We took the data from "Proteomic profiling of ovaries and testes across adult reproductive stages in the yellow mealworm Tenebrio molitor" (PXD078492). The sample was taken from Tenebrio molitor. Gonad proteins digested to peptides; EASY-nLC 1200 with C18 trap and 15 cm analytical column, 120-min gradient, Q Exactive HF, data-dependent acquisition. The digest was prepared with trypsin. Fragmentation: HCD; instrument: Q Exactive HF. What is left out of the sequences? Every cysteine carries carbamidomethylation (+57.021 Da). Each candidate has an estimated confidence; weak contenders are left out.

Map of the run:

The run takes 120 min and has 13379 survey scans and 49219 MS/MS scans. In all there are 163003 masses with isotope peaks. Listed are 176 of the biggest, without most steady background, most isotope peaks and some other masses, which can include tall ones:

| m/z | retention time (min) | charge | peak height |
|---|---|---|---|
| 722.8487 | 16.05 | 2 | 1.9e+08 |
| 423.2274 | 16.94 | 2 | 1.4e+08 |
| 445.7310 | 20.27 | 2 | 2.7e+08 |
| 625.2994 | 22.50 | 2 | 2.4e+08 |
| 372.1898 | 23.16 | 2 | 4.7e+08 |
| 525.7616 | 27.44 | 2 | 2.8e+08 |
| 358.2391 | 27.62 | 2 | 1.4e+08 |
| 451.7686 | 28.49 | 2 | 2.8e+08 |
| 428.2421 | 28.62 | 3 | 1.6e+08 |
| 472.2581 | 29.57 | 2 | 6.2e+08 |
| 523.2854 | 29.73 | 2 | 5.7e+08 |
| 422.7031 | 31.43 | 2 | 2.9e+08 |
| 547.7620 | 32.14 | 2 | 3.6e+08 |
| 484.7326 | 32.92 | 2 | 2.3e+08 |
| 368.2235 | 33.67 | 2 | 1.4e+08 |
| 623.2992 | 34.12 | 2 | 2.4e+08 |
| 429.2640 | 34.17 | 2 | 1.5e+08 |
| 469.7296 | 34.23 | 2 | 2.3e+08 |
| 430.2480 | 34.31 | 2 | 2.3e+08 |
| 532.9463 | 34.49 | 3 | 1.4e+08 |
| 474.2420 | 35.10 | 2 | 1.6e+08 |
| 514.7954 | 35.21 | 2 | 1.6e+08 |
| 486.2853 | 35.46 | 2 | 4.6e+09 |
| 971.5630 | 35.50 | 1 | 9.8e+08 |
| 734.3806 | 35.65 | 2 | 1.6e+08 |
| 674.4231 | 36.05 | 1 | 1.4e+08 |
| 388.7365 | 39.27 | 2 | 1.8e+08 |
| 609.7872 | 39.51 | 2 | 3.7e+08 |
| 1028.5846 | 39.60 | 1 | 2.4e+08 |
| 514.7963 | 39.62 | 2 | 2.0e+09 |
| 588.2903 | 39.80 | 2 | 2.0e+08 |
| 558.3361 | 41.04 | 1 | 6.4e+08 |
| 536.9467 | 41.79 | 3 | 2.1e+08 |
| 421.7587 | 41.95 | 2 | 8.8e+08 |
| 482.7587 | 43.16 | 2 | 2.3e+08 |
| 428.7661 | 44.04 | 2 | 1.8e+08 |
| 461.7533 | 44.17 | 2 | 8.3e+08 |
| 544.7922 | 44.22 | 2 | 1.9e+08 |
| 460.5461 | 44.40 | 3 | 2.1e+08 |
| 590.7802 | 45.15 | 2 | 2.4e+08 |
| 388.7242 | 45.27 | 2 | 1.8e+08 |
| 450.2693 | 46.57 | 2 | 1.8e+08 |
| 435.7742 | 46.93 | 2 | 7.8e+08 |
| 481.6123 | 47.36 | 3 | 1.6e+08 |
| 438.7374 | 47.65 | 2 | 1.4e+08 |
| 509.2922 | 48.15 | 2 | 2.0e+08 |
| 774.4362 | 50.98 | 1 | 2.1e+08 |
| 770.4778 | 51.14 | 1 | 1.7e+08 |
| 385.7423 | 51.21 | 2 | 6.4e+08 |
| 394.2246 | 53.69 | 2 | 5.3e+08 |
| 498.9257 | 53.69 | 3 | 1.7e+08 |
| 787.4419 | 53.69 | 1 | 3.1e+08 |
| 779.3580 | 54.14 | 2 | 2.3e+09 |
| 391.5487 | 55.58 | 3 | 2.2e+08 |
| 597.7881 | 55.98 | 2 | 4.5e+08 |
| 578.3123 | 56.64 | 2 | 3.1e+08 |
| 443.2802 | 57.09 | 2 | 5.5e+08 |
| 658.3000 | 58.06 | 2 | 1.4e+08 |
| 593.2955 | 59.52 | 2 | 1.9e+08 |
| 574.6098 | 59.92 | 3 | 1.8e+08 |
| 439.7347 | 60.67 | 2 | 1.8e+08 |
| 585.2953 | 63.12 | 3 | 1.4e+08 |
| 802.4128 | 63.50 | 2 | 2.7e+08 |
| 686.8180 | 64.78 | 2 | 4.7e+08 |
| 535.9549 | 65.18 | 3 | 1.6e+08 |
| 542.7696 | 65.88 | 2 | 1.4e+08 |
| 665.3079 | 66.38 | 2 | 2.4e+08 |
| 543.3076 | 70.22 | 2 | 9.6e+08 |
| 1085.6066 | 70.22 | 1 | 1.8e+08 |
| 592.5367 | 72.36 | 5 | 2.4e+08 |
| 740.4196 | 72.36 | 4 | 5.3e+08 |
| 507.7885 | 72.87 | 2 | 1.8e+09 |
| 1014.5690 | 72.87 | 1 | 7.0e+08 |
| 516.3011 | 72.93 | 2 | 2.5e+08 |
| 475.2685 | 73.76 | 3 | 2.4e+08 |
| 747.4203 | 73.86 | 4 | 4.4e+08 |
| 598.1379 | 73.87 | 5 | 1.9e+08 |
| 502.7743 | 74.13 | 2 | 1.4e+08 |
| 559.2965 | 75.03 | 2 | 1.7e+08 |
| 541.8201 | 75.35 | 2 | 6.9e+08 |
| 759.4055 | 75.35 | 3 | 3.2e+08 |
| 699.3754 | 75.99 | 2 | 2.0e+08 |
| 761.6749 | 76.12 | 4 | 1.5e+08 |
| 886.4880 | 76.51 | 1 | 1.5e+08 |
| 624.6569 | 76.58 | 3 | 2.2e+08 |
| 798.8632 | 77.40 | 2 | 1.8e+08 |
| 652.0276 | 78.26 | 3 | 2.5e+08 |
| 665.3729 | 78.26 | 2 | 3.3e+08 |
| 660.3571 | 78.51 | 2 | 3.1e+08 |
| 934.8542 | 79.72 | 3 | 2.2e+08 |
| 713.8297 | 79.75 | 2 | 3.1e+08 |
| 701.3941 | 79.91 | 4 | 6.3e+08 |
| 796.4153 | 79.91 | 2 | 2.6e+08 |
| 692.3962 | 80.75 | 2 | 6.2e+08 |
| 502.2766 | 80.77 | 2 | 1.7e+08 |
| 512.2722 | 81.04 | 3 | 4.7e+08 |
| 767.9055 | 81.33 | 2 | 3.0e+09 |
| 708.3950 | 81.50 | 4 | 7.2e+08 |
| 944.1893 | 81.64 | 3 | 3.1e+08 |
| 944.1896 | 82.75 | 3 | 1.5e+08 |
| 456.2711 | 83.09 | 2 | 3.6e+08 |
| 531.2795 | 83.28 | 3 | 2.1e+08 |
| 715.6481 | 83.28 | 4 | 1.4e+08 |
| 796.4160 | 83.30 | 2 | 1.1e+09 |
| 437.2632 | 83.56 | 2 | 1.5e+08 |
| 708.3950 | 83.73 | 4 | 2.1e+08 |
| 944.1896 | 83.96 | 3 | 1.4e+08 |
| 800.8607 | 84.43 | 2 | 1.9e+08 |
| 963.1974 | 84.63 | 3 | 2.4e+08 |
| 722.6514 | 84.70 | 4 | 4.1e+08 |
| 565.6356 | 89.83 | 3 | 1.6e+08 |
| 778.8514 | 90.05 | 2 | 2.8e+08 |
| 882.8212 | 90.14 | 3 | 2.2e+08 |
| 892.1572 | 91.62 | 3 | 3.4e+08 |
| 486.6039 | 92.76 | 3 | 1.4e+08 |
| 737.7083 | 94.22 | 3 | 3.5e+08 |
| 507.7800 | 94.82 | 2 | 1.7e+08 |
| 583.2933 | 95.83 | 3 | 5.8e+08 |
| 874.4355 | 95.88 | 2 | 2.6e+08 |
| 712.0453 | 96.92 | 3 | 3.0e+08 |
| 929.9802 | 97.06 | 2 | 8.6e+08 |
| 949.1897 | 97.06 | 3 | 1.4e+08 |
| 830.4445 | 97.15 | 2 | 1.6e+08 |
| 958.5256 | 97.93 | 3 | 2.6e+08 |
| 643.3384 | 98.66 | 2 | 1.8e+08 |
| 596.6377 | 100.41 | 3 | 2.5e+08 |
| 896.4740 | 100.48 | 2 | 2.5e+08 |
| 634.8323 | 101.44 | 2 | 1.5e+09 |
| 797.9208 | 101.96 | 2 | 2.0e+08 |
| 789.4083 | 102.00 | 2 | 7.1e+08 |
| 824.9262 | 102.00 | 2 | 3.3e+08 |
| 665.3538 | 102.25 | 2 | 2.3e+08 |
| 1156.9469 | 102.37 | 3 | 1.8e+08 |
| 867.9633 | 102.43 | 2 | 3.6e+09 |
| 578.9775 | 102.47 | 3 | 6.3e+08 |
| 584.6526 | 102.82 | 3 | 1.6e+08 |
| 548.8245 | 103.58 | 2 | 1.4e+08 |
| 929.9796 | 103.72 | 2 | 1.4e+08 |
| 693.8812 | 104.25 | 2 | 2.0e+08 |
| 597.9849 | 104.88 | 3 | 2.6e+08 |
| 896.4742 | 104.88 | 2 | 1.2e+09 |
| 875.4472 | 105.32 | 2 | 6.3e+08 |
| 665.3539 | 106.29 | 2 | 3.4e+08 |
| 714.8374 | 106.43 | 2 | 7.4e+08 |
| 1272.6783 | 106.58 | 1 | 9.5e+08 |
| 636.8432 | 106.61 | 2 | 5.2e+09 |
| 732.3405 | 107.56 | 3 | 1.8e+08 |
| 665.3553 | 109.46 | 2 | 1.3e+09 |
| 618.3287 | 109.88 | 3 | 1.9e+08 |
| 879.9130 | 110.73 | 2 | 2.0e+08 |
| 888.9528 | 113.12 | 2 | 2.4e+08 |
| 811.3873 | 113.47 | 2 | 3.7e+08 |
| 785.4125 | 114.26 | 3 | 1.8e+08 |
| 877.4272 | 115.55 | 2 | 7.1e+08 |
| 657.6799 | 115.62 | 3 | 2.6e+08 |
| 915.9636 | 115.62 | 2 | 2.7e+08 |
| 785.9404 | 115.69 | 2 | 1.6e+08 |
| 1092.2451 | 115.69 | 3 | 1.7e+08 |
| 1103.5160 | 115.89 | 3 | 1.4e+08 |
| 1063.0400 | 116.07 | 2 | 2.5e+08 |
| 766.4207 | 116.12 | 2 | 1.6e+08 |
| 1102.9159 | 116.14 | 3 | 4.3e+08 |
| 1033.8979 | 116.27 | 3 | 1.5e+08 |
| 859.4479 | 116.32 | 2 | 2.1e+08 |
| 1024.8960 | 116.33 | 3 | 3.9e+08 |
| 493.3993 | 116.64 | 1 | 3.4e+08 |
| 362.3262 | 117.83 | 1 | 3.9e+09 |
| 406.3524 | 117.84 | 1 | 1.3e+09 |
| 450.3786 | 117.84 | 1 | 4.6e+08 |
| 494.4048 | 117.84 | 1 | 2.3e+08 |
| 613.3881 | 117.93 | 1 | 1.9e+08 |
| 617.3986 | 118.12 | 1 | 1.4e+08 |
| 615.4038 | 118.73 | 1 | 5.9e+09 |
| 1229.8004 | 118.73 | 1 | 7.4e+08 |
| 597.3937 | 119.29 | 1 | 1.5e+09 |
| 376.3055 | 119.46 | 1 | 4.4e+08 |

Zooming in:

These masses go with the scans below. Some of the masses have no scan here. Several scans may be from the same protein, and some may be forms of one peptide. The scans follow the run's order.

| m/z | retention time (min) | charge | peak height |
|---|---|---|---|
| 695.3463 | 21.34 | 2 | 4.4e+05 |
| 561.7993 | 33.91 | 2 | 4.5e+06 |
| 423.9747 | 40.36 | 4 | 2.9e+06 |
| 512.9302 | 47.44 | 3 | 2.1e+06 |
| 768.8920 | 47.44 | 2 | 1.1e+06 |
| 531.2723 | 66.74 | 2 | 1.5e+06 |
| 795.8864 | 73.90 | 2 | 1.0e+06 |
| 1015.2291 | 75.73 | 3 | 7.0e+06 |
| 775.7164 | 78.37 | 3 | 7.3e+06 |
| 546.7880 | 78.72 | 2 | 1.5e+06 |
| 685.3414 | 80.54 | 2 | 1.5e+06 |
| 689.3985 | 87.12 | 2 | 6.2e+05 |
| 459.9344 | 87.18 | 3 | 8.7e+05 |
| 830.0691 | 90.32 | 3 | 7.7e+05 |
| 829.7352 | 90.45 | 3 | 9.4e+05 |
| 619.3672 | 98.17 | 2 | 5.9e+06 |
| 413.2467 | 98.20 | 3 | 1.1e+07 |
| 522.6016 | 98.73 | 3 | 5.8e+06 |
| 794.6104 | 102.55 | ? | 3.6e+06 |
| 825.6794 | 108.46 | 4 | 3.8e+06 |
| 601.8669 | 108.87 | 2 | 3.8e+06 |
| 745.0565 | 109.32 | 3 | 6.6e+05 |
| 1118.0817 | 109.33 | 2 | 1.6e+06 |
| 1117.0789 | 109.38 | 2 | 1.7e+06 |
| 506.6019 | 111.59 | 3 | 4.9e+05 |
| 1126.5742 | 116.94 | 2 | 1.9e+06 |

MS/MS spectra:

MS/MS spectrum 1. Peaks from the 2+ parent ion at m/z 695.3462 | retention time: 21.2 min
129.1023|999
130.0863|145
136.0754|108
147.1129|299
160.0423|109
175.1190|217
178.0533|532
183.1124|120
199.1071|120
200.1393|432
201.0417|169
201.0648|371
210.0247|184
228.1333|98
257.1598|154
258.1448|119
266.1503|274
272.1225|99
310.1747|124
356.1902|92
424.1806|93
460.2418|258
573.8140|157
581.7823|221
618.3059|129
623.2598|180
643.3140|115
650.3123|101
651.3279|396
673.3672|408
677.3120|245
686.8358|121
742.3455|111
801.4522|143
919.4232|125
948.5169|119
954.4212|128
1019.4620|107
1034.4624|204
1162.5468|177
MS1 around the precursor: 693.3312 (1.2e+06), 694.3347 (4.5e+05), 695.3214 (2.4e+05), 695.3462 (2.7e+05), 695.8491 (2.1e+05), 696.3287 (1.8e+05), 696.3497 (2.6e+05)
Suggested sequence: NIKDSVDGTPTDK
Confidence in the match: 0.95
Source protein: PEST proteolytic signal-containing nuclear protein (GEV33_005982, A0A8J6HMP5)
Peak assignments:
m/z 129.1023: y1-H2O
m/z 200.1393: a2
m/z 147.1129: y1
m/z 460.2418: y4
m/z 581.7823: y11++
m/z 1034.4624: y10
m/z 1162.5468: y11
m/z 130.0863: y1-NH3
m/z 618.3059: y6
m/z 919.4232: y9
m/z 686.8358: precursor-NH3++
m/z 272.1225: internal VDG
m/z 228.1333: b2

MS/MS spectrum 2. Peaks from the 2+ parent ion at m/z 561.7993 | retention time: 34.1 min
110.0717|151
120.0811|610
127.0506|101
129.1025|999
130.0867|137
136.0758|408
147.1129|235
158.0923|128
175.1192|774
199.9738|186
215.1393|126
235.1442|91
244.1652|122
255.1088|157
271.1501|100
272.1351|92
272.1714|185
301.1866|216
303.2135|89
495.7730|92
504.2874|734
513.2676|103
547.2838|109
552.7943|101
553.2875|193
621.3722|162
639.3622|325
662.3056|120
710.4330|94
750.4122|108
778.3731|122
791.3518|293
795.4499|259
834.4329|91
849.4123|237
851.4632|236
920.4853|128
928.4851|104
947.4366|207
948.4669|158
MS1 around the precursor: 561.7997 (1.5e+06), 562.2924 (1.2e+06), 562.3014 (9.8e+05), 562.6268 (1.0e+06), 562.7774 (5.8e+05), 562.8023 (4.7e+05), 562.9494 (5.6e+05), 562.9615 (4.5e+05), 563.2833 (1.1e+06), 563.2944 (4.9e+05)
Suggested sequence: DRTEYLAVR
Confidence in the match: 0.99
Source protein: Annexin (GEV33_014178, A0A8J6H5R1)
Peak assignments:
m/z 175.1192: y1
m/z 504.2874: y8++
m/z 136.0758: imm(Y)
m/z 849.4123: b7
m/z 851.4632: y7
m/z 553.2875: precursor-NH3++
m/z 621.3722: y5
m/z 255.1088: b2-NH3
m/z 158.0923: y1-NH3
m/z 778.3731: b6
m/z 750.4122: y6
m/z 552.7943: precursor-H2O++
m/z 495.7730: y8-NH3++
m/z 272.1351: b2
m/z 834.4329: y7-NH3

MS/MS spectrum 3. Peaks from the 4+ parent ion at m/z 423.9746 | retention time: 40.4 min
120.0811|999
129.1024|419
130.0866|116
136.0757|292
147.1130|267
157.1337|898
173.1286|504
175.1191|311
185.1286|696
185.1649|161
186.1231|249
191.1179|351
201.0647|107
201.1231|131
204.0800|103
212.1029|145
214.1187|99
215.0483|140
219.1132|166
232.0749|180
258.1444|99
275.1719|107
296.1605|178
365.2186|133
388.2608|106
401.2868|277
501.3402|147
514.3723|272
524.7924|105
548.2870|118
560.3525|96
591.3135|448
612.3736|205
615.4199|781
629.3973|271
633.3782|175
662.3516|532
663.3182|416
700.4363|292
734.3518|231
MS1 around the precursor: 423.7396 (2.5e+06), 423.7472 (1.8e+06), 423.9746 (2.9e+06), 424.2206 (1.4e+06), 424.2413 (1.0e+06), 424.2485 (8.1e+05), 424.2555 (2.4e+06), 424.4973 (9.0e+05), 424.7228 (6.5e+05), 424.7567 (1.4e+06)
Suggested sequence: SLESDIKGDTSGTVKR
Confidence in the match: 0.90
Source protein: Annexin (GEV33_014178, A0A8J6H5R1)
Peak assignments:
m/z 173.1286: a2
m/z 175.1191: y1
m/z 201.1231: b2
m/z 524.7924: y10++
m/z 560.3525: y5

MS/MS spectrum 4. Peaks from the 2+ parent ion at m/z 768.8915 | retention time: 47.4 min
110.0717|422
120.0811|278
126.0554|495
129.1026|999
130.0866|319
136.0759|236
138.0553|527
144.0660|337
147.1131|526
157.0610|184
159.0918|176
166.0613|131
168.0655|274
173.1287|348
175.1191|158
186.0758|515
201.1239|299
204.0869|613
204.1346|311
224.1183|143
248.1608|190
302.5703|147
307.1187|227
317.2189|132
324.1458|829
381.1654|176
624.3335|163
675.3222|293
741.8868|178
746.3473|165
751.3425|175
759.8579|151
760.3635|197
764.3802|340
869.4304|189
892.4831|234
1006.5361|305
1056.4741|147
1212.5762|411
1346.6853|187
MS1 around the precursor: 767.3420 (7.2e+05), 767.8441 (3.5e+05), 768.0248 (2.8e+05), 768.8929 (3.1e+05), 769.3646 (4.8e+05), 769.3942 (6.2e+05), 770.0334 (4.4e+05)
Suggested sequence: SLESDIKGDTSGTVK
Confidence in the match: 0.90
Source protein: Annexin (GEV33_014178, A0A8J6H5R1)
Peak assignments:
m/z 129.1026: y1-H2O
m/z 147.1131: y1
m/z 173.1287: a2
m/z 764.3802: y8
m/z 130.0866: y1-NH3
m/z 201.1239: b2
m/z 892.4831: y9
m/z 760.3635: precursor-NH3++

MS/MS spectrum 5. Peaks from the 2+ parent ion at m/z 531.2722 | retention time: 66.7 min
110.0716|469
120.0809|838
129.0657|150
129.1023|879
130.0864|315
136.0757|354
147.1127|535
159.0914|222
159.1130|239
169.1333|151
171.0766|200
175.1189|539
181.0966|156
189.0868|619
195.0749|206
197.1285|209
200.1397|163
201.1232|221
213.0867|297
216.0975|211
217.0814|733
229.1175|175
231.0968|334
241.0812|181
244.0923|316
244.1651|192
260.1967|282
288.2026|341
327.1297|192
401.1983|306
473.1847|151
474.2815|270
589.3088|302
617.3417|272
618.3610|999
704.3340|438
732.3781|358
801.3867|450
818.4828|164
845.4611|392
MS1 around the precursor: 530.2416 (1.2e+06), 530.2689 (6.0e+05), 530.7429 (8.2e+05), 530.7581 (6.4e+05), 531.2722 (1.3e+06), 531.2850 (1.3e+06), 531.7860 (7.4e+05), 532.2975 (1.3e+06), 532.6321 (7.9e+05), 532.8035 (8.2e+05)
Suggested sequence: SEIDLEDIK
Confidence in the match: 0.90
Source protein: Annexin (GEV33_014178, A0A8J6H5R1)
Peak assignments:
m/z 129.1023: y1-H2O
m/z 217.0814: b2
m/z 189.0868: a2
m/z 147.1127: y1
m/z 845.4611: y7
m/z 732.3781: y6
m/z 130.0864: y1-NH3
m/z 260.1967: y2
m/z 473.1847: internal DLED
Further peaks fit a co-eluting peptide: EEPDDWLR (2+), giving y1 175.1189, y2 288.2026, y3 474.2815, y4 589.3088, y5 704.3340, y6 801.3867

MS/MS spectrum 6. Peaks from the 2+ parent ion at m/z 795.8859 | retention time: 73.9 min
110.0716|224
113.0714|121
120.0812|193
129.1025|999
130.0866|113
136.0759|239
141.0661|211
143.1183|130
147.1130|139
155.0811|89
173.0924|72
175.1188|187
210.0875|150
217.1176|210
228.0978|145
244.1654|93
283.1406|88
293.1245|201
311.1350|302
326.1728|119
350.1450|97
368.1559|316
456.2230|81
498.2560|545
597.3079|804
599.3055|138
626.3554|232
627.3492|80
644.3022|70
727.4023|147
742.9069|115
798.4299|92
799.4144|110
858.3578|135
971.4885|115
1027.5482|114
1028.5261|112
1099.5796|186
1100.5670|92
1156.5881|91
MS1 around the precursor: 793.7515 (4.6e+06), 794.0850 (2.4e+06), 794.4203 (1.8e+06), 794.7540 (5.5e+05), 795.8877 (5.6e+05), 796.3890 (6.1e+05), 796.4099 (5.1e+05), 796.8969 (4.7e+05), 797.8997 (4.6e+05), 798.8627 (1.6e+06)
Suggested sequence: unassigned

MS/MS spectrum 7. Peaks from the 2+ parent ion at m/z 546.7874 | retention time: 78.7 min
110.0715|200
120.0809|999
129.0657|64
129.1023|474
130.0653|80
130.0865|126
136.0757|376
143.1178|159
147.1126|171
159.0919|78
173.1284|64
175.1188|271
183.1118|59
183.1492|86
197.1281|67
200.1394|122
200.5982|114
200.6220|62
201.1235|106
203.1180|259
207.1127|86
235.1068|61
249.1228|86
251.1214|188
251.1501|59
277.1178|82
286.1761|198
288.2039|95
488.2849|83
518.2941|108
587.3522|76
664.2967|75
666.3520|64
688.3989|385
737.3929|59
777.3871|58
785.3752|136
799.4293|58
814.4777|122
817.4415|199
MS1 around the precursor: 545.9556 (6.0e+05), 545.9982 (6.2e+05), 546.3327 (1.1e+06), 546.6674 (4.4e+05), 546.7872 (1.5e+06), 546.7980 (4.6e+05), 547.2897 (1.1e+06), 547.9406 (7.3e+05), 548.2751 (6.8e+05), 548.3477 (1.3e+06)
Suggested sequence: GAFEGLTELR
Confidence in the match: 0.99
Source protein: Uncharacterized protein (GEV33_013957, A0A8J6LDD9)
Peak assignments:
m/z 120.0809: imm(F)
m/z 688.3989: y6
m/z 175.1188: y1
m/z 817.4415: y7
m/z 518.2941: y4
m/z 288.2039: y2
m/z 129.0657: b2
m/z 799.4293: y7-H2O

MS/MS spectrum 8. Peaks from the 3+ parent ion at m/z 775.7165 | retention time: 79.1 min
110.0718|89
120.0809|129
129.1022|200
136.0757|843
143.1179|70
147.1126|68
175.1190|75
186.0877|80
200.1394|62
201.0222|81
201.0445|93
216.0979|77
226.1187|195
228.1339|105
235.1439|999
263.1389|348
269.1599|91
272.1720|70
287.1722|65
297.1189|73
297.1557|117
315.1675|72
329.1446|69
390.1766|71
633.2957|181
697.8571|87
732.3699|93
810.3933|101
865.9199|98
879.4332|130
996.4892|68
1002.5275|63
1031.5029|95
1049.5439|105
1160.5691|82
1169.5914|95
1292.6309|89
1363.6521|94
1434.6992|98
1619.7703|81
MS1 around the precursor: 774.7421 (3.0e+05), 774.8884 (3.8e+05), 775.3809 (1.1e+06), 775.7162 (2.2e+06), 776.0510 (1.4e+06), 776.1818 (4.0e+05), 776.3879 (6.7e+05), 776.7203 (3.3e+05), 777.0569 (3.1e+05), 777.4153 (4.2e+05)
Suggested sequence: SAASNVAAAAVQSQFSQNTTNTR selected as M+1
Confidence in the match: 0.35
Also possible: ISALSEVENNYDAIKRDMEK (0.10)
The fragments do not clearly separate these candidates.
Source protein: Secretory carrier-associated membrane protein (GEV33_006541, A0A8J6LE32), if the peptide is right
Peak assignments under the best match:
m/z 633.2957: y11-H2O++
m/z 120.0809: imm(F)
m/z 175.1190: y1

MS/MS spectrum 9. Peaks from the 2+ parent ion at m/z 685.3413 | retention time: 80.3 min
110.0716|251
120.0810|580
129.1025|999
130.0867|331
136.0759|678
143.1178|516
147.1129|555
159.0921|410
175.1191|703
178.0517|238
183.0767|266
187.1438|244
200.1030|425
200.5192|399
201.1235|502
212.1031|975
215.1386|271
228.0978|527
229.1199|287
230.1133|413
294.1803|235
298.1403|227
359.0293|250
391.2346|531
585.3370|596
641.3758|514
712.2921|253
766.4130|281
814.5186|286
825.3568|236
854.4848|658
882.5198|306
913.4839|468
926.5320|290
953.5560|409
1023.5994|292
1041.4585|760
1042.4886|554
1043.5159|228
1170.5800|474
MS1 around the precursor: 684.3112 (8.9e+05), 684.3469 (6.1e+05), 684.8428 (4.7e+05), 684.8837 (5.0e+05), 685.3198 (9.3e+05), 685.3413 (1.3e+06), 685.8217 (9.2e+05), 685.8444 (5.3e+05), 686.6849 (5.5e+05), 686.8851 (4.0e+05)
Suggested sequence: AQQEFTTEFLR
Confidence in the match: 0.90
Source protein: Secretory carrier-associated membrane protein (GEV33_006541, A0A8J6LE32)
Peak assignments:
m/z 175.1191: y1
m/z 120.0810: imm(F)
m/z 1170.5800: y9
m/z 913.4839: y7
m/z 200.1030: b2
m/z 766.4130: y6
m/z 183.0767: b2-NH3

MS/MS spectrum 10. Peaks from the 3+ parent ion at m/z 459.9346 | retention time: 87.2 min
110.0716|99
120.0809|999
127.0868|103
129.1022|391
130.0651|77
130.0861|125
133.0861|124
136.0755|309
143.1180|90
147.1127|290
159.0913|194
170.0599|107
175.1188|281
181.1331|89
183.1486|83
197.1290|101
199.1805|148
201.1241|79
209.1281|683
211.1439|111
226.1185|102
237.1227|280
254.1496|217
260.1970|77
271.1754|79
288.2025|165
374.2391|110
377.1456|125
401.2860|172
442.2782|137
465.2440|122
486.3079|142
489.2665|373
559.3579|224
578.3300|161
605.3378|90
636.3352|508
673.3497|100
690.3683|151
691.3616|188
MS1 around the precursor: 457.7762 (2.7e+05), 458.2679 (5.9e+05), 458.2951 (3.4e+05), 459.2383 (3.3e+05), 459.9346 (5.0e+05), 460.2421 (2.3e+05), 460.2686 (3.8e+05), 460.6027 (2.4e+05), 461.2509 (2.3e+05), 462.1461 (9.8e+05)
Suggested sequence: KPLFFGEGTILR
Confidence in the match: 0.90
Source protein: Cytosolic purine 5'-nucleotidase (GEV33_011155, A0A8J6L5C4)
Peak assignments:
m/z 120.0809: imm(F)
m/z 209.1281: b2-NH3
m/z 175.1188: y1
m/z 559.3579: y5
m/z 401.2860: y3
m/z 288.2025: y2
m/z 486.3079: b4
m/z 271.1754: y2-NH3

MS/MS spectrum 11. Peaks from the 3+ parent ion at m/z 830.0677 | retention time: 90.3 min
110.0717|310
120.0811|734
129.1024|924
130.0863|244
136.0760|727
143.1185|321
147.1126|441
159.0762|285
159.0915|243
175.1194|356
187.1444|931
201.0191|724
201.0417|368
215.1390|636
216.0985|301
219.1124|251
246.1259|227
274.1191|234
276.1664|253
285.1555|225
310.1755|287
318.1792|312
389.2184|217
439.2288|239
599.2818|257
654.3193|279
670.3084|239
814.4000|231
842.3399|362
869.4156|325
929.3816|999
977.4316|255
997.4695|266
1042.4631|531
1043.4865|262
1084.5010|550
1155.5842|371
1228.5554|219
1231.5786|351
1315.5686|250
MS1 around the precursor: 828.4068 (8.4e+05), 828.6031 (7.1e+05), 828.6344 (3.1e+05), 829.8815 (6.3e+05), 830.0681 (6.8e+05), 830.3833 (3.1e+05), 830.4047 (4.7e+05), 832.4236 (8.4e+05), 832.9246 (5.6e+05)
Suggested sequence: SAASNVAAAAVQSQFSQNTTNTRY selected as M+1
Confidence in the match: 0.90
Source protein: Secretory carrier-associated membrane protein (GEV33_006541, A0A8J6LE32)
Peak assignments:
m/z 120.0811: imm(F)
m/z 136.0760: imm(Y)
m/z 1084.5010: y9
m/z 1231.5786: y10
m/z 869.4156: y7
m/z 159.0762: b2
m/z 654.3193: y5
m/z 997.4695: y8
m/z 439.2288: y3
m/z 814.4000: b10
m/z 285.1555: internal NVA

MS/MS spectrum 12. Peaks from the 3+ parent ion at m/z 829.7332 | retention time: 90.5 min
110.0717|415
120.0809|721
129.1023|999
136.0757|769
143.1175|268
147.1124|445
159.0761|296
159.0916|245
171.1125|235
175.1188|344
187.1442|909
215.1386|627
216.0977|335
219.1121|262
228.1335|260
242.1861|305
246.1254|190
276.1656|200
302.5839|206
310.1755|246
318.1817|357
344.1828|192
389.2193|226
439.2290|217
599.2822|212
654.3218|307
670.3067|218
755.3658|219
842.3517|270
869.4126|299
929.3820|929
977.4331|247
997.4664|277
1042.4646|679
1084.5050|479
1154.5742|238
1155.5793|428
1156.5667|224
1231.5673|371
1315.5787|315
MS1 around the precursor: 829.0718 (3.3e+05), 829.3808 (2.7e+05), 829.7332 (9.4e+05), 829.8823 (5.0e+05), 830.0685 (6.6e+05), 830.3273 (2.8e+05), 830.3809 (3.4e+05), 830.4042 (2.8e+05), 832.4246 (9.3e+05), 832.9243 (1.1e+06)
Suggested sequence: SAASNVAAAAVQSQFSQNTTNTRY
Confidence in the match: 0.90
Source protein: Secretory carrier-associated membrane protein (GEV33_006541, A0A8J6LE32)
Peak assignments:
m/z 136.0757: imm(Y)
m/z 120.0809: imm(F)
m/z 1084.5050: y9
m/z 1231.5673: y10
m/z 654.3218: y5
m/z 869.4126: y7
m/z 159.0761: b2
m/z 997.4664: y8
m/z 755.3658: y6
m/z 439.2290: y3
Further peaks fit a co-eluting peptide: TLESWISGDTSGDYK (2+), giving y1 147.1124, b2 215.1386, y2 310.1755, b3 344.1828, y6 670.3067, y8 842.3517, y9 929.3820, y10 1042.4646, y12 1315.5787

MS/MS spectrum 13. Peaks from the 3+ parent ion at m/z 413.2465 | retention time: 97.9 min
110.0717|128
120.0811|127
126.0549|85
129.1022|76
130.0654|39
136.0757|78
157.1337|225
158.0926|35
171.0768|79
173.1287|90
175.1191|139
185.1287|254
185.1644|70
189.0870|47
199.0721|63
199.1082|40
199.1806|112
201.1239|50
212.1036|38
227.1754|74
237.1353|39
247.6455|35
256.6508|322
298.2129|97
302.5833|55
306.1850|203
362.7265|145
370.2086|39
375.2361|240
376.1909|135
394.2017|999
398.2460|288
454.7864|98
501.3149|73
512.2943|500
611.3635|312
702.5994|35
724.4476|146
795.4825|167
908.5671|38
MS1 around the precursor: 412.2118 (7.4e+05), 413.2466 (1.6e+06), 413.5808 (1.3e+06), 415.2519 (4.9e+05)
Suggested sequence: ESLLALVHSIR
Confidence in the match: 0.99
Source protein: Annexin (GEV33_014178, A0A8J6H5R1)
Peak assignments:
m/z 512.2943: y4
m/z 256.6508: y4++
m/z 611.3635: y5
m/z 398.2460: y7++
m/z 185.1287: internal LA
m/z 375.2361: y3
m/z 157.1337: internal LA-CO
m/z 306.1850: y5++
m/z 795.4825: y7
m/z 724.4476: y6
m/z 362.7265: y6++
m/z 175.1191: y1
m/z 110.0717: imm(H)
m/z 199.1806: internal LL-CO
m/z 454.7864: y8++
m/z 298.2129: internal LLA
m/z 173.1287: internal SL-CO
m/z 227.1754: internal LL
m/z 199.0721: b2-H2O
m/z 201.1239: internal SL
m/z 189.0870: a2
m/z 237.1353: internal VH
m/z 908.5671: y8
m/z 247.6455: y4-H2O++
m/z 158.0926: y1-NH3

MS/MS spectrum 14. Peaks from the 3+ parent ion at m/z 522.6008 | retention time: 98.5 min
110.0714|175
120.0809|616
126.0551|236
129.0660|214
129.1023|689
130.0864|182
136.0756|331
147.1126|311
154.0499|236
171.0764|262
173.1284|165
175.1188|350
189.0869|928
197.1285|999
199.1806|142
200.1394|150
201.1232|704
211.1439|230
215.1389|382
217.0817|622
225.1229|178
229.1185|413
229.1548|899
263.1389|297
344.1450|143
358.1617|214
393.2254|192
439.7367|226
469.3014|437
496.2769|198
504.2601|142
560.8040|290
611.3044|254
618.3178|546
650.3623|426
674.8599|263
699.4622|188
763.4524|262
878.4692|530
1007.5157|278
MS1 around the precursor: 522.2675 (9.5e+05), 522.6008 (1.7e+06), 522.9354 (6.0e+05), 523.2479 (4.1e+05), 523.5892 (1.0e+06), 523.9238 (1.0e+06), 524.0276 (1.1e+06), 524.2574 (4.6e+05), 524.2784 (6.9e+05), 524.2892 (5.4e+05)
Suggested sequence: SEIDLEDIKEAFR selected as M+1
Confidence in the match: 0.99
Source protein: Annexin (GEV33_014178, A0A8J6H5R1)
Peak assignments:
m/z 189.0869: a2
m/z 217.0817: b2
m/z 120.0809: imm(F)
m/z 618.3178: y10++
m/z 878.4692: y7
m/z 650.3623: y5
m/z 175.1188: y1
m/z 560.8040: y9++
m/z 1007.5157: y8
m/z 674.8599: y11++
m/z 763.4524: y6
m/z 439.7367: y7++
m/z 358.1617: internal EID
m/z 393.2254: y3
m/z 504.2601: y8++

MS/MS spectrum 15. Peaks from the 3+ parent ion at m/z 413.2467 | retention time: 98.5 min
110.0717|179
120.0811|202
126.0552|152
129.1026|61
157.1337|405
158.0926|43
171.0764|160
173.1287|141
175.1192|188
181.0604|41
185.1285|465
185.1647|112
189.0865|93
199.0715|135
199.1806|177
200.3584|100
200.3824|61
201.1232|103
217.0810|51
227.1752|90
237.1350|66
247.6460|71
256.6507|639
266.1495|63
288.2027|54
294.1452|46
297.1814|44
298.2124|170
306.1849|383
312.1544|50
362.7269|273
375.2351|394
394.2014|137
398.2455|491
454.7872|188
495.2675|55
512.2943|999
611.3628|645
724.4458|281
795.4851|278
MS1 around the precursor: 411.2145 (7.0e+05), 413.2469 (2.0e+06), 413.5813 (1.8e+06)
The same precursor as scan 13. The peaks in common include that scan's y4++, y5, y5++, y6, y6++, y7, y7++ and y8++.
Suggested sequence: ESLLALVHSIR
Confidence in the match: 0.99
Source protein: Annexin (GEV33_014178, A0A8J6H5R1)
Peak assignments:
m/z 512.2943: y4
m/z 611.3628: y5
m/z 256.6507: y4++
m/z 398.2455: y7++
m/z 185.1285: internal LA
m/z 157.1337: internal LA-CO
m/z 375.2351: y3
m/z 306.1849: y5++
m/z 724.4458: y6
m/z 795.4851: y7
m/z 362.7269: y6++
m/z 175.1192: y1
m/z 454.7872: y8++
m/z 110.0717: imm(H)
m/z 199.1806: internal LL-CO
m/z 298.2124: internal LLA
m/z 173.1287: internal SL-CO
m/z 199.0715: b2-H2O
m/z 201.1232: internal SL
m/z 189.0865: a2
m/z 227.1752: internal LL
m/z 247.6460: y4-H2O++
m/z 237.1350: internal VH
m/z 495.2675: y4-NH3
m/z 288.2027: y2
m/z 217.0810: b2
m/z 312.1544: b3-H2O
m/z 297.1814: y5-H2O++
m/z 158.0926: y1-NH3

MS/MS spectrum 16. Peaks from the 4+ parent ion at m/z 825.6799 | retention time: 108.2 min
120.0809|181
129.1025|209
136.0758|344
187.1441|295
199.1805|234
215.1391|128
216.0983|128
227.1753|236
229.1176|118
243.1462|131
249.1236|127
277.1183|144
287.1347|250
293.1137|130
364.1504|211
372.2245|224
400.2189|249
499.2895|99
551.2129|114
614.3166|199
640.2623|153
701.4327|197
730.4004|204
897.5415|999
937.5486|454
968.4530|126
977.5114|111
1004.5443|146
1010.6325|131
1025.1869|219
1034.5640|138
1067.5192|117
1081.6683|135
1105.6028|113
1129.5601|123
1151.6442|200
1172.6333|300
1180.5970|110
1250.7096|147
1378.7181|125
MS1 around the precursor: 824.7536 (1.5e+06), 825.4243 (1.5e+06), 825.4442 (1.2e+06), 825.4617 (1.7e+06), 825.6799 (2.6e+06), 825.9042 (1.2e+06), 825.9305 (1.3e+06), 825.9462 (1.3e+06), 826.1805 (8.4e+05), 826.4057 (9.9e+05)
Suggested sequence: LLVSLSTGHRDESETVDPEKAFADAQTLLR selected as M+1
Confidence in the match: 0.60
Source protein: Annexin (GEV33_014178, A0A8J6H5R1), if the peptide is right
Peak assignments:
m/z 400.2189: y7-NH3++
m/z 227.1753: b2
m/z 199.1805: a2
m/z 730.4004: y13++
m/z 701.4327: y6
m/z 120.0809: imm(F)
m/z 1034.5640: y9
m/z 1105.6028: y10

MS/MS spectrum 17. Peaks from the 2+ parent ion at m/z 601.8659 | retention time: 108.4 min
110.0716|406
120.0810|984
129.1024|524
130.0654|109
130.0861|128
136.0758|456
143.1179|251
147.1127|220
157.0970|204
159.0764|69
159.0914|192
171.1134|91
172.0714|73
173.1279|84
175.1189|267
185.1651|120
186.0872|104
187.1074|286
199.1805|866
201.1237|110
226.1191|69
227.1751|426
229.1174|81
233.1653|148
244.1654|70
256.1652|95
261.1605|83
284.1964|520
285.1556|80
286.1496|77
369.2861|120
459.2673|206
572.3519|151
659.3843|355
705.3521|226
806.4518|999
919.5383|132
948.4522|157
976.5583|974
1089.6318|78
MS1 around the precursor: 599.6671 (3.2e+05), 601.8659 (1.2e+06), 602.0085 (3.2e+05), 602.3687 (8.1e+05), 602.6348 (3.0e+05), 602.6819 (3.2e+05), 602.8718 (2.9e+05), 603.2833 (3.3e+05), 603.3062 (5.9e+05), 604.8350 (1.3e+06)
Suggested sequence: LLGIFSLGVQR
Confidence in the match: 0.99
Source protein: Uncharacterized protein (GEV33_013957, A0A8J6LDD9)
Peak assignments:
m/z 806.4518: y7
m/z 120.0810: imm(F)
m/z 976.5583: y9
m/z 199.1805: a2
m/z 129.1024: internal GV-CO
m/z 284.1964: b3
m/z 227.1751: b2
m/z 659.3843: y6
m/z 175.1189: y1
m/z 143.1179: internal LG-CO
m/z 459.2673: y4
m/z 157.0970: internal GV
m/z 572.3519: y5
m/z 233.1653: internal IF-CO
m/z 919.5383: y8
m/z 201.1237: internal SL
m/z 171.1134: internal LG
m/z 173.1279: internal SL-CO
m/z 261.1605: internal IF
m/z 285.1556: internal GVQ
m/z 1089.6318: y10
m/z 286.1496: y2-NH3

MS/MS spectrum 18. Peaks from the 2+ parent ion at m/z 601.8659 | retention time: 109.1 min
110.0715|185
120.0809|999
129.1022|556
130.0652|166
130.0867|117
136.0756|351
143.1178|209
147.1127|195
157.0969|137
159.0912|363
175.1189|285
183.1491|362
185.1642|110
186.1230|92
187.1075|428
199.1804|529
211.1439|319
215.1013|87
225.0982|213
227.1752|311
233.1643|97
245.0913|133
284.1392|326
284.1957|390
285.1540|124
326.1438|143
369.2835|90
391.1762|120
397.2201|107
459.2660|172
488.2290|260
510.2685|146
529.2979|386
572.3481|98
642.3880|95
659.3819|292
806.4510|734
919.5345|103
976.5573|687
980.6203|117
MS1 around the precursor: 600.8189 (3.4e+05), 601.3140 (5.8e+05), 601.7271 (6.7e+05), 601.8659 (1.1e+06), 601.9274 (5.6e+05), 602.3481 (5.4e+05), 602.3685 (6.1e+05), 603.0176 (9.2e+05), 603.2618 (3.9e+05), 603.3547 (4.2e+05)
Same precursor as scan 17. Recurring here: scan 17's b3, y1, y4, y5, y6, y7, y8 and y9.
Suggested sequence: LLGIFSLGVQR
Confidence in the match: 0.99
Source protein: Uncharacterized protein (GEV33_013957, A0A8J6LDD9)
Peak assignments:
m/z 120.0809: imm(F)
m/z 806.4510: y7
m/z 976.5573: y9
m/z 129.1022: internal GV-CO
m/z 199.1804: a2
m/z 284.1957: b3
m/z 227.1752: b2
m/z 659.3819: y6
m/z 175.1189: y1
m/z 459.2660: y4
m/z 157.0969: internal GV
m/z 285.1540: internal GVQ
m/z 919.5345: y8
m/z 572.3481: y5

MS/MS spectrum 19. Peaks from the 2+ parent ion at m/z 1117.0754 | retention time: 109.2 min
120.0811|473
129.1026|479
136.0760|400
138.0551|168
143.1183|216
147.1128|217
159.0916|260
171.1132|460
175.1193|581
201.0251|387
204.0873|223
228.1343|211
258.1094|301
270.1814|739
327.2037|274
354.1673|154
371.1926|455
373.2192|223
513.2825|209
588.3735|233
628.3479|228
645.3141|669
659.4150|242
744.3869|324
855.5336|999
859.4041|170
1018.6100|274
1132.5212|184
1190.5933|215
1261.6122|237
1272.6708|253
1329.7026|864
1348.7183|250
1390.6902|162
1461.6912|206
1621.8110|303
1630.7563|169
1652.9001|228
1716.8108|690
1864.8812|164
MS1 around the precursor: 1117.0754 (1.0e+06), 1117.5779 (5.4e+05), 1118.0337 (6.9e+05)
Suggested sequence: AVVVGWGSESNEYPVASQILK
Confidence in the match: 0.99
Source protein: Uncharacterized protein (GEV33_013957, A0A8J6LDD9)
Peak assignments:
m/z 855.5336: y8
m/z 270.1814: b3
m/z 129.1026: y1-H2O
m/z 171.1132: b2
m/z 136.0760: imm(Y)
m/z 1621.8110: y15
m/z 1018.6100: y9
m/z 159.0916: imm(W)
m/z 1348.7183: y12
m/z 659.4150: y6
m/z 588.3735: y5
m/z 147.1128: y1
m/z 143.1183: a2
Further peaks fit a co-eluting peptide: QELFPSASLELCDVPCNVR (2+), giving y1 175.1193, b2 258.1094, b3 371.1926, y5 645.3141, y6 744.3869, y9 1132.5212, y12 1461.6912, y15 1716.8108

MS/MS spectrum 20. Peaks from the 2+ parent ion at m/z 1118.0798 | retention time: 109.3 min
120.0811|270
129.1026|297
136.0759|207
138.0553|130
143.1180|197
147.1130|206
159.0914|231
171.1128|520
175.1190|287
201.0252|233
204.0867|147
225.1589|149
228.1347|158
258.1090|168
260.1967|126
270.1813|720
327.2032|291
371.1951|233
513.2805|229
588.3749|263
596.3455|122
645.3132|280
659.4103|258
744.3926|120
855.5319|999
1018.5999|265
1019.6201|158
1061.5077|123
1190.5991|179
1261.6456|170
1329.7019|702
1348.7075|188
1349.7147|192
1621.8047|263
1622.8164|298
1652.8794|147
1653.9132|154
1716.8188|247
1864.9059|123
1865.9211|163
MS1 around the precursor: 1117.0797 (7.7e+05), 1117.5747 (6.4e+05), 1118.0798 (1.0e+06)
Suggested sequence: AVVVGWGSESNEYPVASQILK selected as M+2
Confidence in the match: 0.99
Source protein: Uncharacterized protein (GEV33_013957, A0A8J6LDD9)
Peak assignments:
m/z 855.5319: y8
m/z 270.1813: b3
m/z 171.1128: b2
m/z 1622.8164: y15 iso1
m/z 129.1026: y1-H2O
m/z 1018.5999: y9
m/z 588.3749: y5
m/z 1621.8047: y15
m/z 659.4103: y6
m/z 159.0914: imm(W)
m/z 136.0759: imm(Y)
m/z 147.1130: y1
m/z 143.1180: a2
m/z 1349.7147: y12 iso1
m/z 1348.7075: y12
m/z 1865.9211: y17 iso1
m/z 260.1967: y2
m/z 1864.9059: y17

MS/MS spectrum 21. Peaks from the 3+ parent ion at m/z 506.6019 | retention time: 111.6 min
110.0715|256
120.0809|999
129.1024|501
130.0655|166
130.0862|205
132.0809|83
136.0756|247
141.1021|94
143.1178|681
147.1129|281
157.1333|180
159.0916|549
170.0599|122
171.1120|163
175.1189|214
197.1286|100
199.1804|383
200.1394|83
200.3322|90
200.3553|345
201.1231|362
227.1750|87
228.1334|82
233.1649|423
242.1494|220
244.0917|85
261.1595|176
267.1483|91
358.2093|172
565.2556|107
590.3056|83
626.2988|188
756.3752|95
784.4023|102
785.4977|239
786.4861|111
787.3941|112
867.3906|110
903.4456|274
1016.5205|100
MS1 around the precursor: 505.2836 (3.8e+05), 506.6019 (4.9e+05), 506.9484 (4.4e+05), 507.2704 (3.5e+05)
Suggested sequence: GLWFDAHFGNLLK
Confidence in the match: 0.40
Source protein: Cytosolic purine 5'-nucleotidase (GEV33_011155, A0A8J6L5C4), if the peptide is right
Peak assignments:
m/z 120.0809: imm(F)
m/z 143.1178: a2
m/z 159.0916: imm(W)
m/z 129.1024: y1-H2O
m/z 147.1129: y1
m/z 110.0715: imm(H)
m/z 130.0862: y1-NH3
m/z 171.1120: b2

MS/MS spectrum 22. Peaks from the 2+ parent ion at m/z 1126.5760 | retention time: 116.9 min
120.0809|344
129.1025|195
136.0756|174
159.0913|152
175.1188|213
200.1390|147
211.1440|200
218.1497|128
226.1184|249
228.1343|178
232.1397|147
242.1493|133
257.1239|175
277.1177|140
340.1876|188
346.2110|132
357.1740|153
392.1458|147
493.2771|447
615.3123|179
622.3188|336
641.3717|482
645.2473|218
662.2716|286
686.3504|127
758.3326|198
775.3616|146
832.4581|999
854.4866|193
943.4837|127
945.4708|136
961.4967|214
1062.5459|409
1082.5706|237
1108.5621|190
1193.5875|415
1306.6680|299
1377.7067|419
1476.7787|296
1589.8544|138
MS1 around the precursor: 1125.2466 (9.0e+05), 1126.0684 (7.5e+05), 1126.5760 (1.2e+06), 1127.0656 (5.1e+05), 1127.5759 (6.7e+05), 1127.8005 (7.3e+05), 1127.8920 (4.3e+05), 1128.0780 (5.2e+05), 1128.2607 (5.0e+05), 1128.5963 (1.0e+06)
Suggested sequence: GNFEDVIVALMTEPIEFQAK selected as M+1
Confidence in the match: 0.99
Source protein: Annexin (GEV33_014178, A0A8J6H5R1)
Peak assignments:
m/z 832.4581: y7
m/z 493.2771: y4
m/z 1377.7067: y12
m/z 1193.5875: y10
m/z 1062.5459: y9
m/z 120.0809: imm(F)
m/z 622.3188: y5
m/z 1306.6680: y11
m/z 1476.7787: y13
m/z 662.2716: b6
m/z 645.2473: b6-NH3
m/z 961.4967: y8
m/z 211.1440: internal PI
m/z 758.3326: b7-NH3
m/z 129.1025: y1-H2O
m/z 340.1876: internal EPI
m/z 615.3123: internal PIEFQ
m/z 200.1390: y2-H2O
m/z 392.1458: internal FED
m/z 775.3616: b7
m/z 277.1177: internal FE
m/z 1589.8544: y14
m/z 945.4708: b9
m/z 346.2110: y3
m/z 218.1497: y2
m/z 943.4837: y8-H2O
m/z 686.3504: internal PIEFQA

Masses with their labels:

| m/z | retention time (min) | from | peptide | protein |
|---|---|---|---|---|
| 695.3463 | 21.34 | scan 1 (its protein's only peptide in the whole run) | NIKDSVDGTPTDK | PEST proteolytic signal-containing nuclear protein (A0A8J6HMP5) (rests on one peptide) |
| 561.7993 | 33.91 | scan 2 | DRTEYLAVR | Annexin (A0A8J6H5R1) |
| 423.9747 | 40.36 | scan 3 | SLESDIKGDTSGTVKR | Annexin (A0A8J6H5R1) |
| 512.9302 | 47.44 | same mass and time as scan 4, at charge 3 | SLESDIKGDTSGTVK | Annexin (A0A8J6H5R1) |
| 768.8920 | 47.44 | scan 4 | SLESDIKGDTSGTVK | Annexin (A0A8J6H5R1) |
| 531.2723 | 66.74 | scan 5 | SEIDLEDIK | Annexin (A0A8J6H5R1) |
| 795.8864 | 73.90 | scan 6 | unknown | - |
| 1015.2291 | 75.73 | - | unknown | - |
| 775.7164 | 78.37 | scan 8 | SAASNVAAAAVQSQFSQNTTNTR selected as M+1 (only a guess) | Secretory carrier-associated membrane protein (A0A8J6LE32), if the peptide is right |
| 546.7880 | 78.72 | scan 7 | GAFEGLTELR | Uncharacterized protein (A0A8J6LDD9) |
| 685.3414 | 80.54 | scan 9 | AQQEFTTEFLR | Secretory carrier-associated membrane protein (A0A8J6LE32) |
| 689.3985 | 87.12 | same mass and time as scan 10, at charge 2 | KPLFFGEGTILR | Cytosolic purine 5'-nucleotidase (A0A8J6L5C4) |
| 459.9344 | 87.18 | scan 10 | KPLFFGEGTILR | Cytosolic purine 5'-nucleotidase (A0A8J6L5C4) |
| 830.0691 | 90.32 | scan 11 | SAASNVAAAAVQSQFSQNTTNTRY selected as M+1 | Secretory carrier-associated membrane protein (A0A8J6LE32) |
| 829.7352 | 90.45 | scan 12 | SAASNVAAAAVQSQFSQNTTNTRY | Secretory carrier-associated membrane protein (A0A8J6LE32) |
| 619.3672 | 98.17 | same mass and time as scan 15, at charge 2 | ESLLALVHSIR | Annexin (A0A8J6H5R1) |
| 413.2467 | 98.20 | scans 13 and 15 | ESLLALVHSIR | Annexin (A0A8J6H5R1) |
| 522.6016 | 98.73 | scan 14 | SEIDLEDIKEAFR selected as M+1 | Annexin (A0A8J6H5R1) |
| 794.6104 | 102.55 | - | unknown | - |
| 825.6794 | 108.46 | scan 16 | LLVSLSTGHRDESETVDPEKAFADAQTLLR selected as M+1 (uncertain) | Annexin (A0A8J6H5R1), if the peptide is right |
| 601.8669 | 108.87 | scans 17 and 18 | LLGIFSLGVQR | Uncharacterized protein (A0A8J6LDD9) |
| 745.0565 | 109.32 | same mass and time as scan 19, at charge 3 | AVVVGWGSESNEYPVASQILK | Uncharacterized protein (A0A8J6LDD9) |
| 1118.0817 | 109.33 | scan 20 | AVVVGWGSESNEYPVASQILK selected as M+2 | Uncharacterized protein (A0A8J6LDD9) |
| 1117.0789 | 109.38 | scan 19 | AVVVGWGSESNEYPVASQILK | Uncharacterized protein (A0A8J6LDD9) |
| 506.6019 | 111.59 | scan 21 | GLWFDAHFGNLLK (only a guess) | Cytosolic purine 5'-nucleotidase (A0A8J6L5C4), if the peptide is right |
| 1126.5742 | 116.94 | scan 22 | GNFEDVIVALMTEPIEFQAK selected as M+1 | Annexin (A0A8J6H5R1) |

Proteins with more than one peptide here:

- Scans 2, 3, 4, 5, 13, 14, 15 and 22: 7 peptides of Annexin (GEV33_014178, A0A8J6H5R1). These scans cover residues 1365-1384, 1426-1441, 1525-1544 and 1567-1579 of its 2091 residues. Scan 16 may belong here too.
- Scans 7, 17, 18, 19 and 20: 3 peptides of Uncharacterized protein (GEV33_013957, A0A8J6LDD9). These scans cover residues 435-455, 502-512 and 2303-2312 of its 2780 residues.
- Scans 9, 11 and 12: 2 peptides of Secretory carrier-associated membrane protein (GEV33_006541, A0A8J6LE32). These scans cover residues 302-312 and 318-341 of its 341 residues. Scan 8 may belong here too.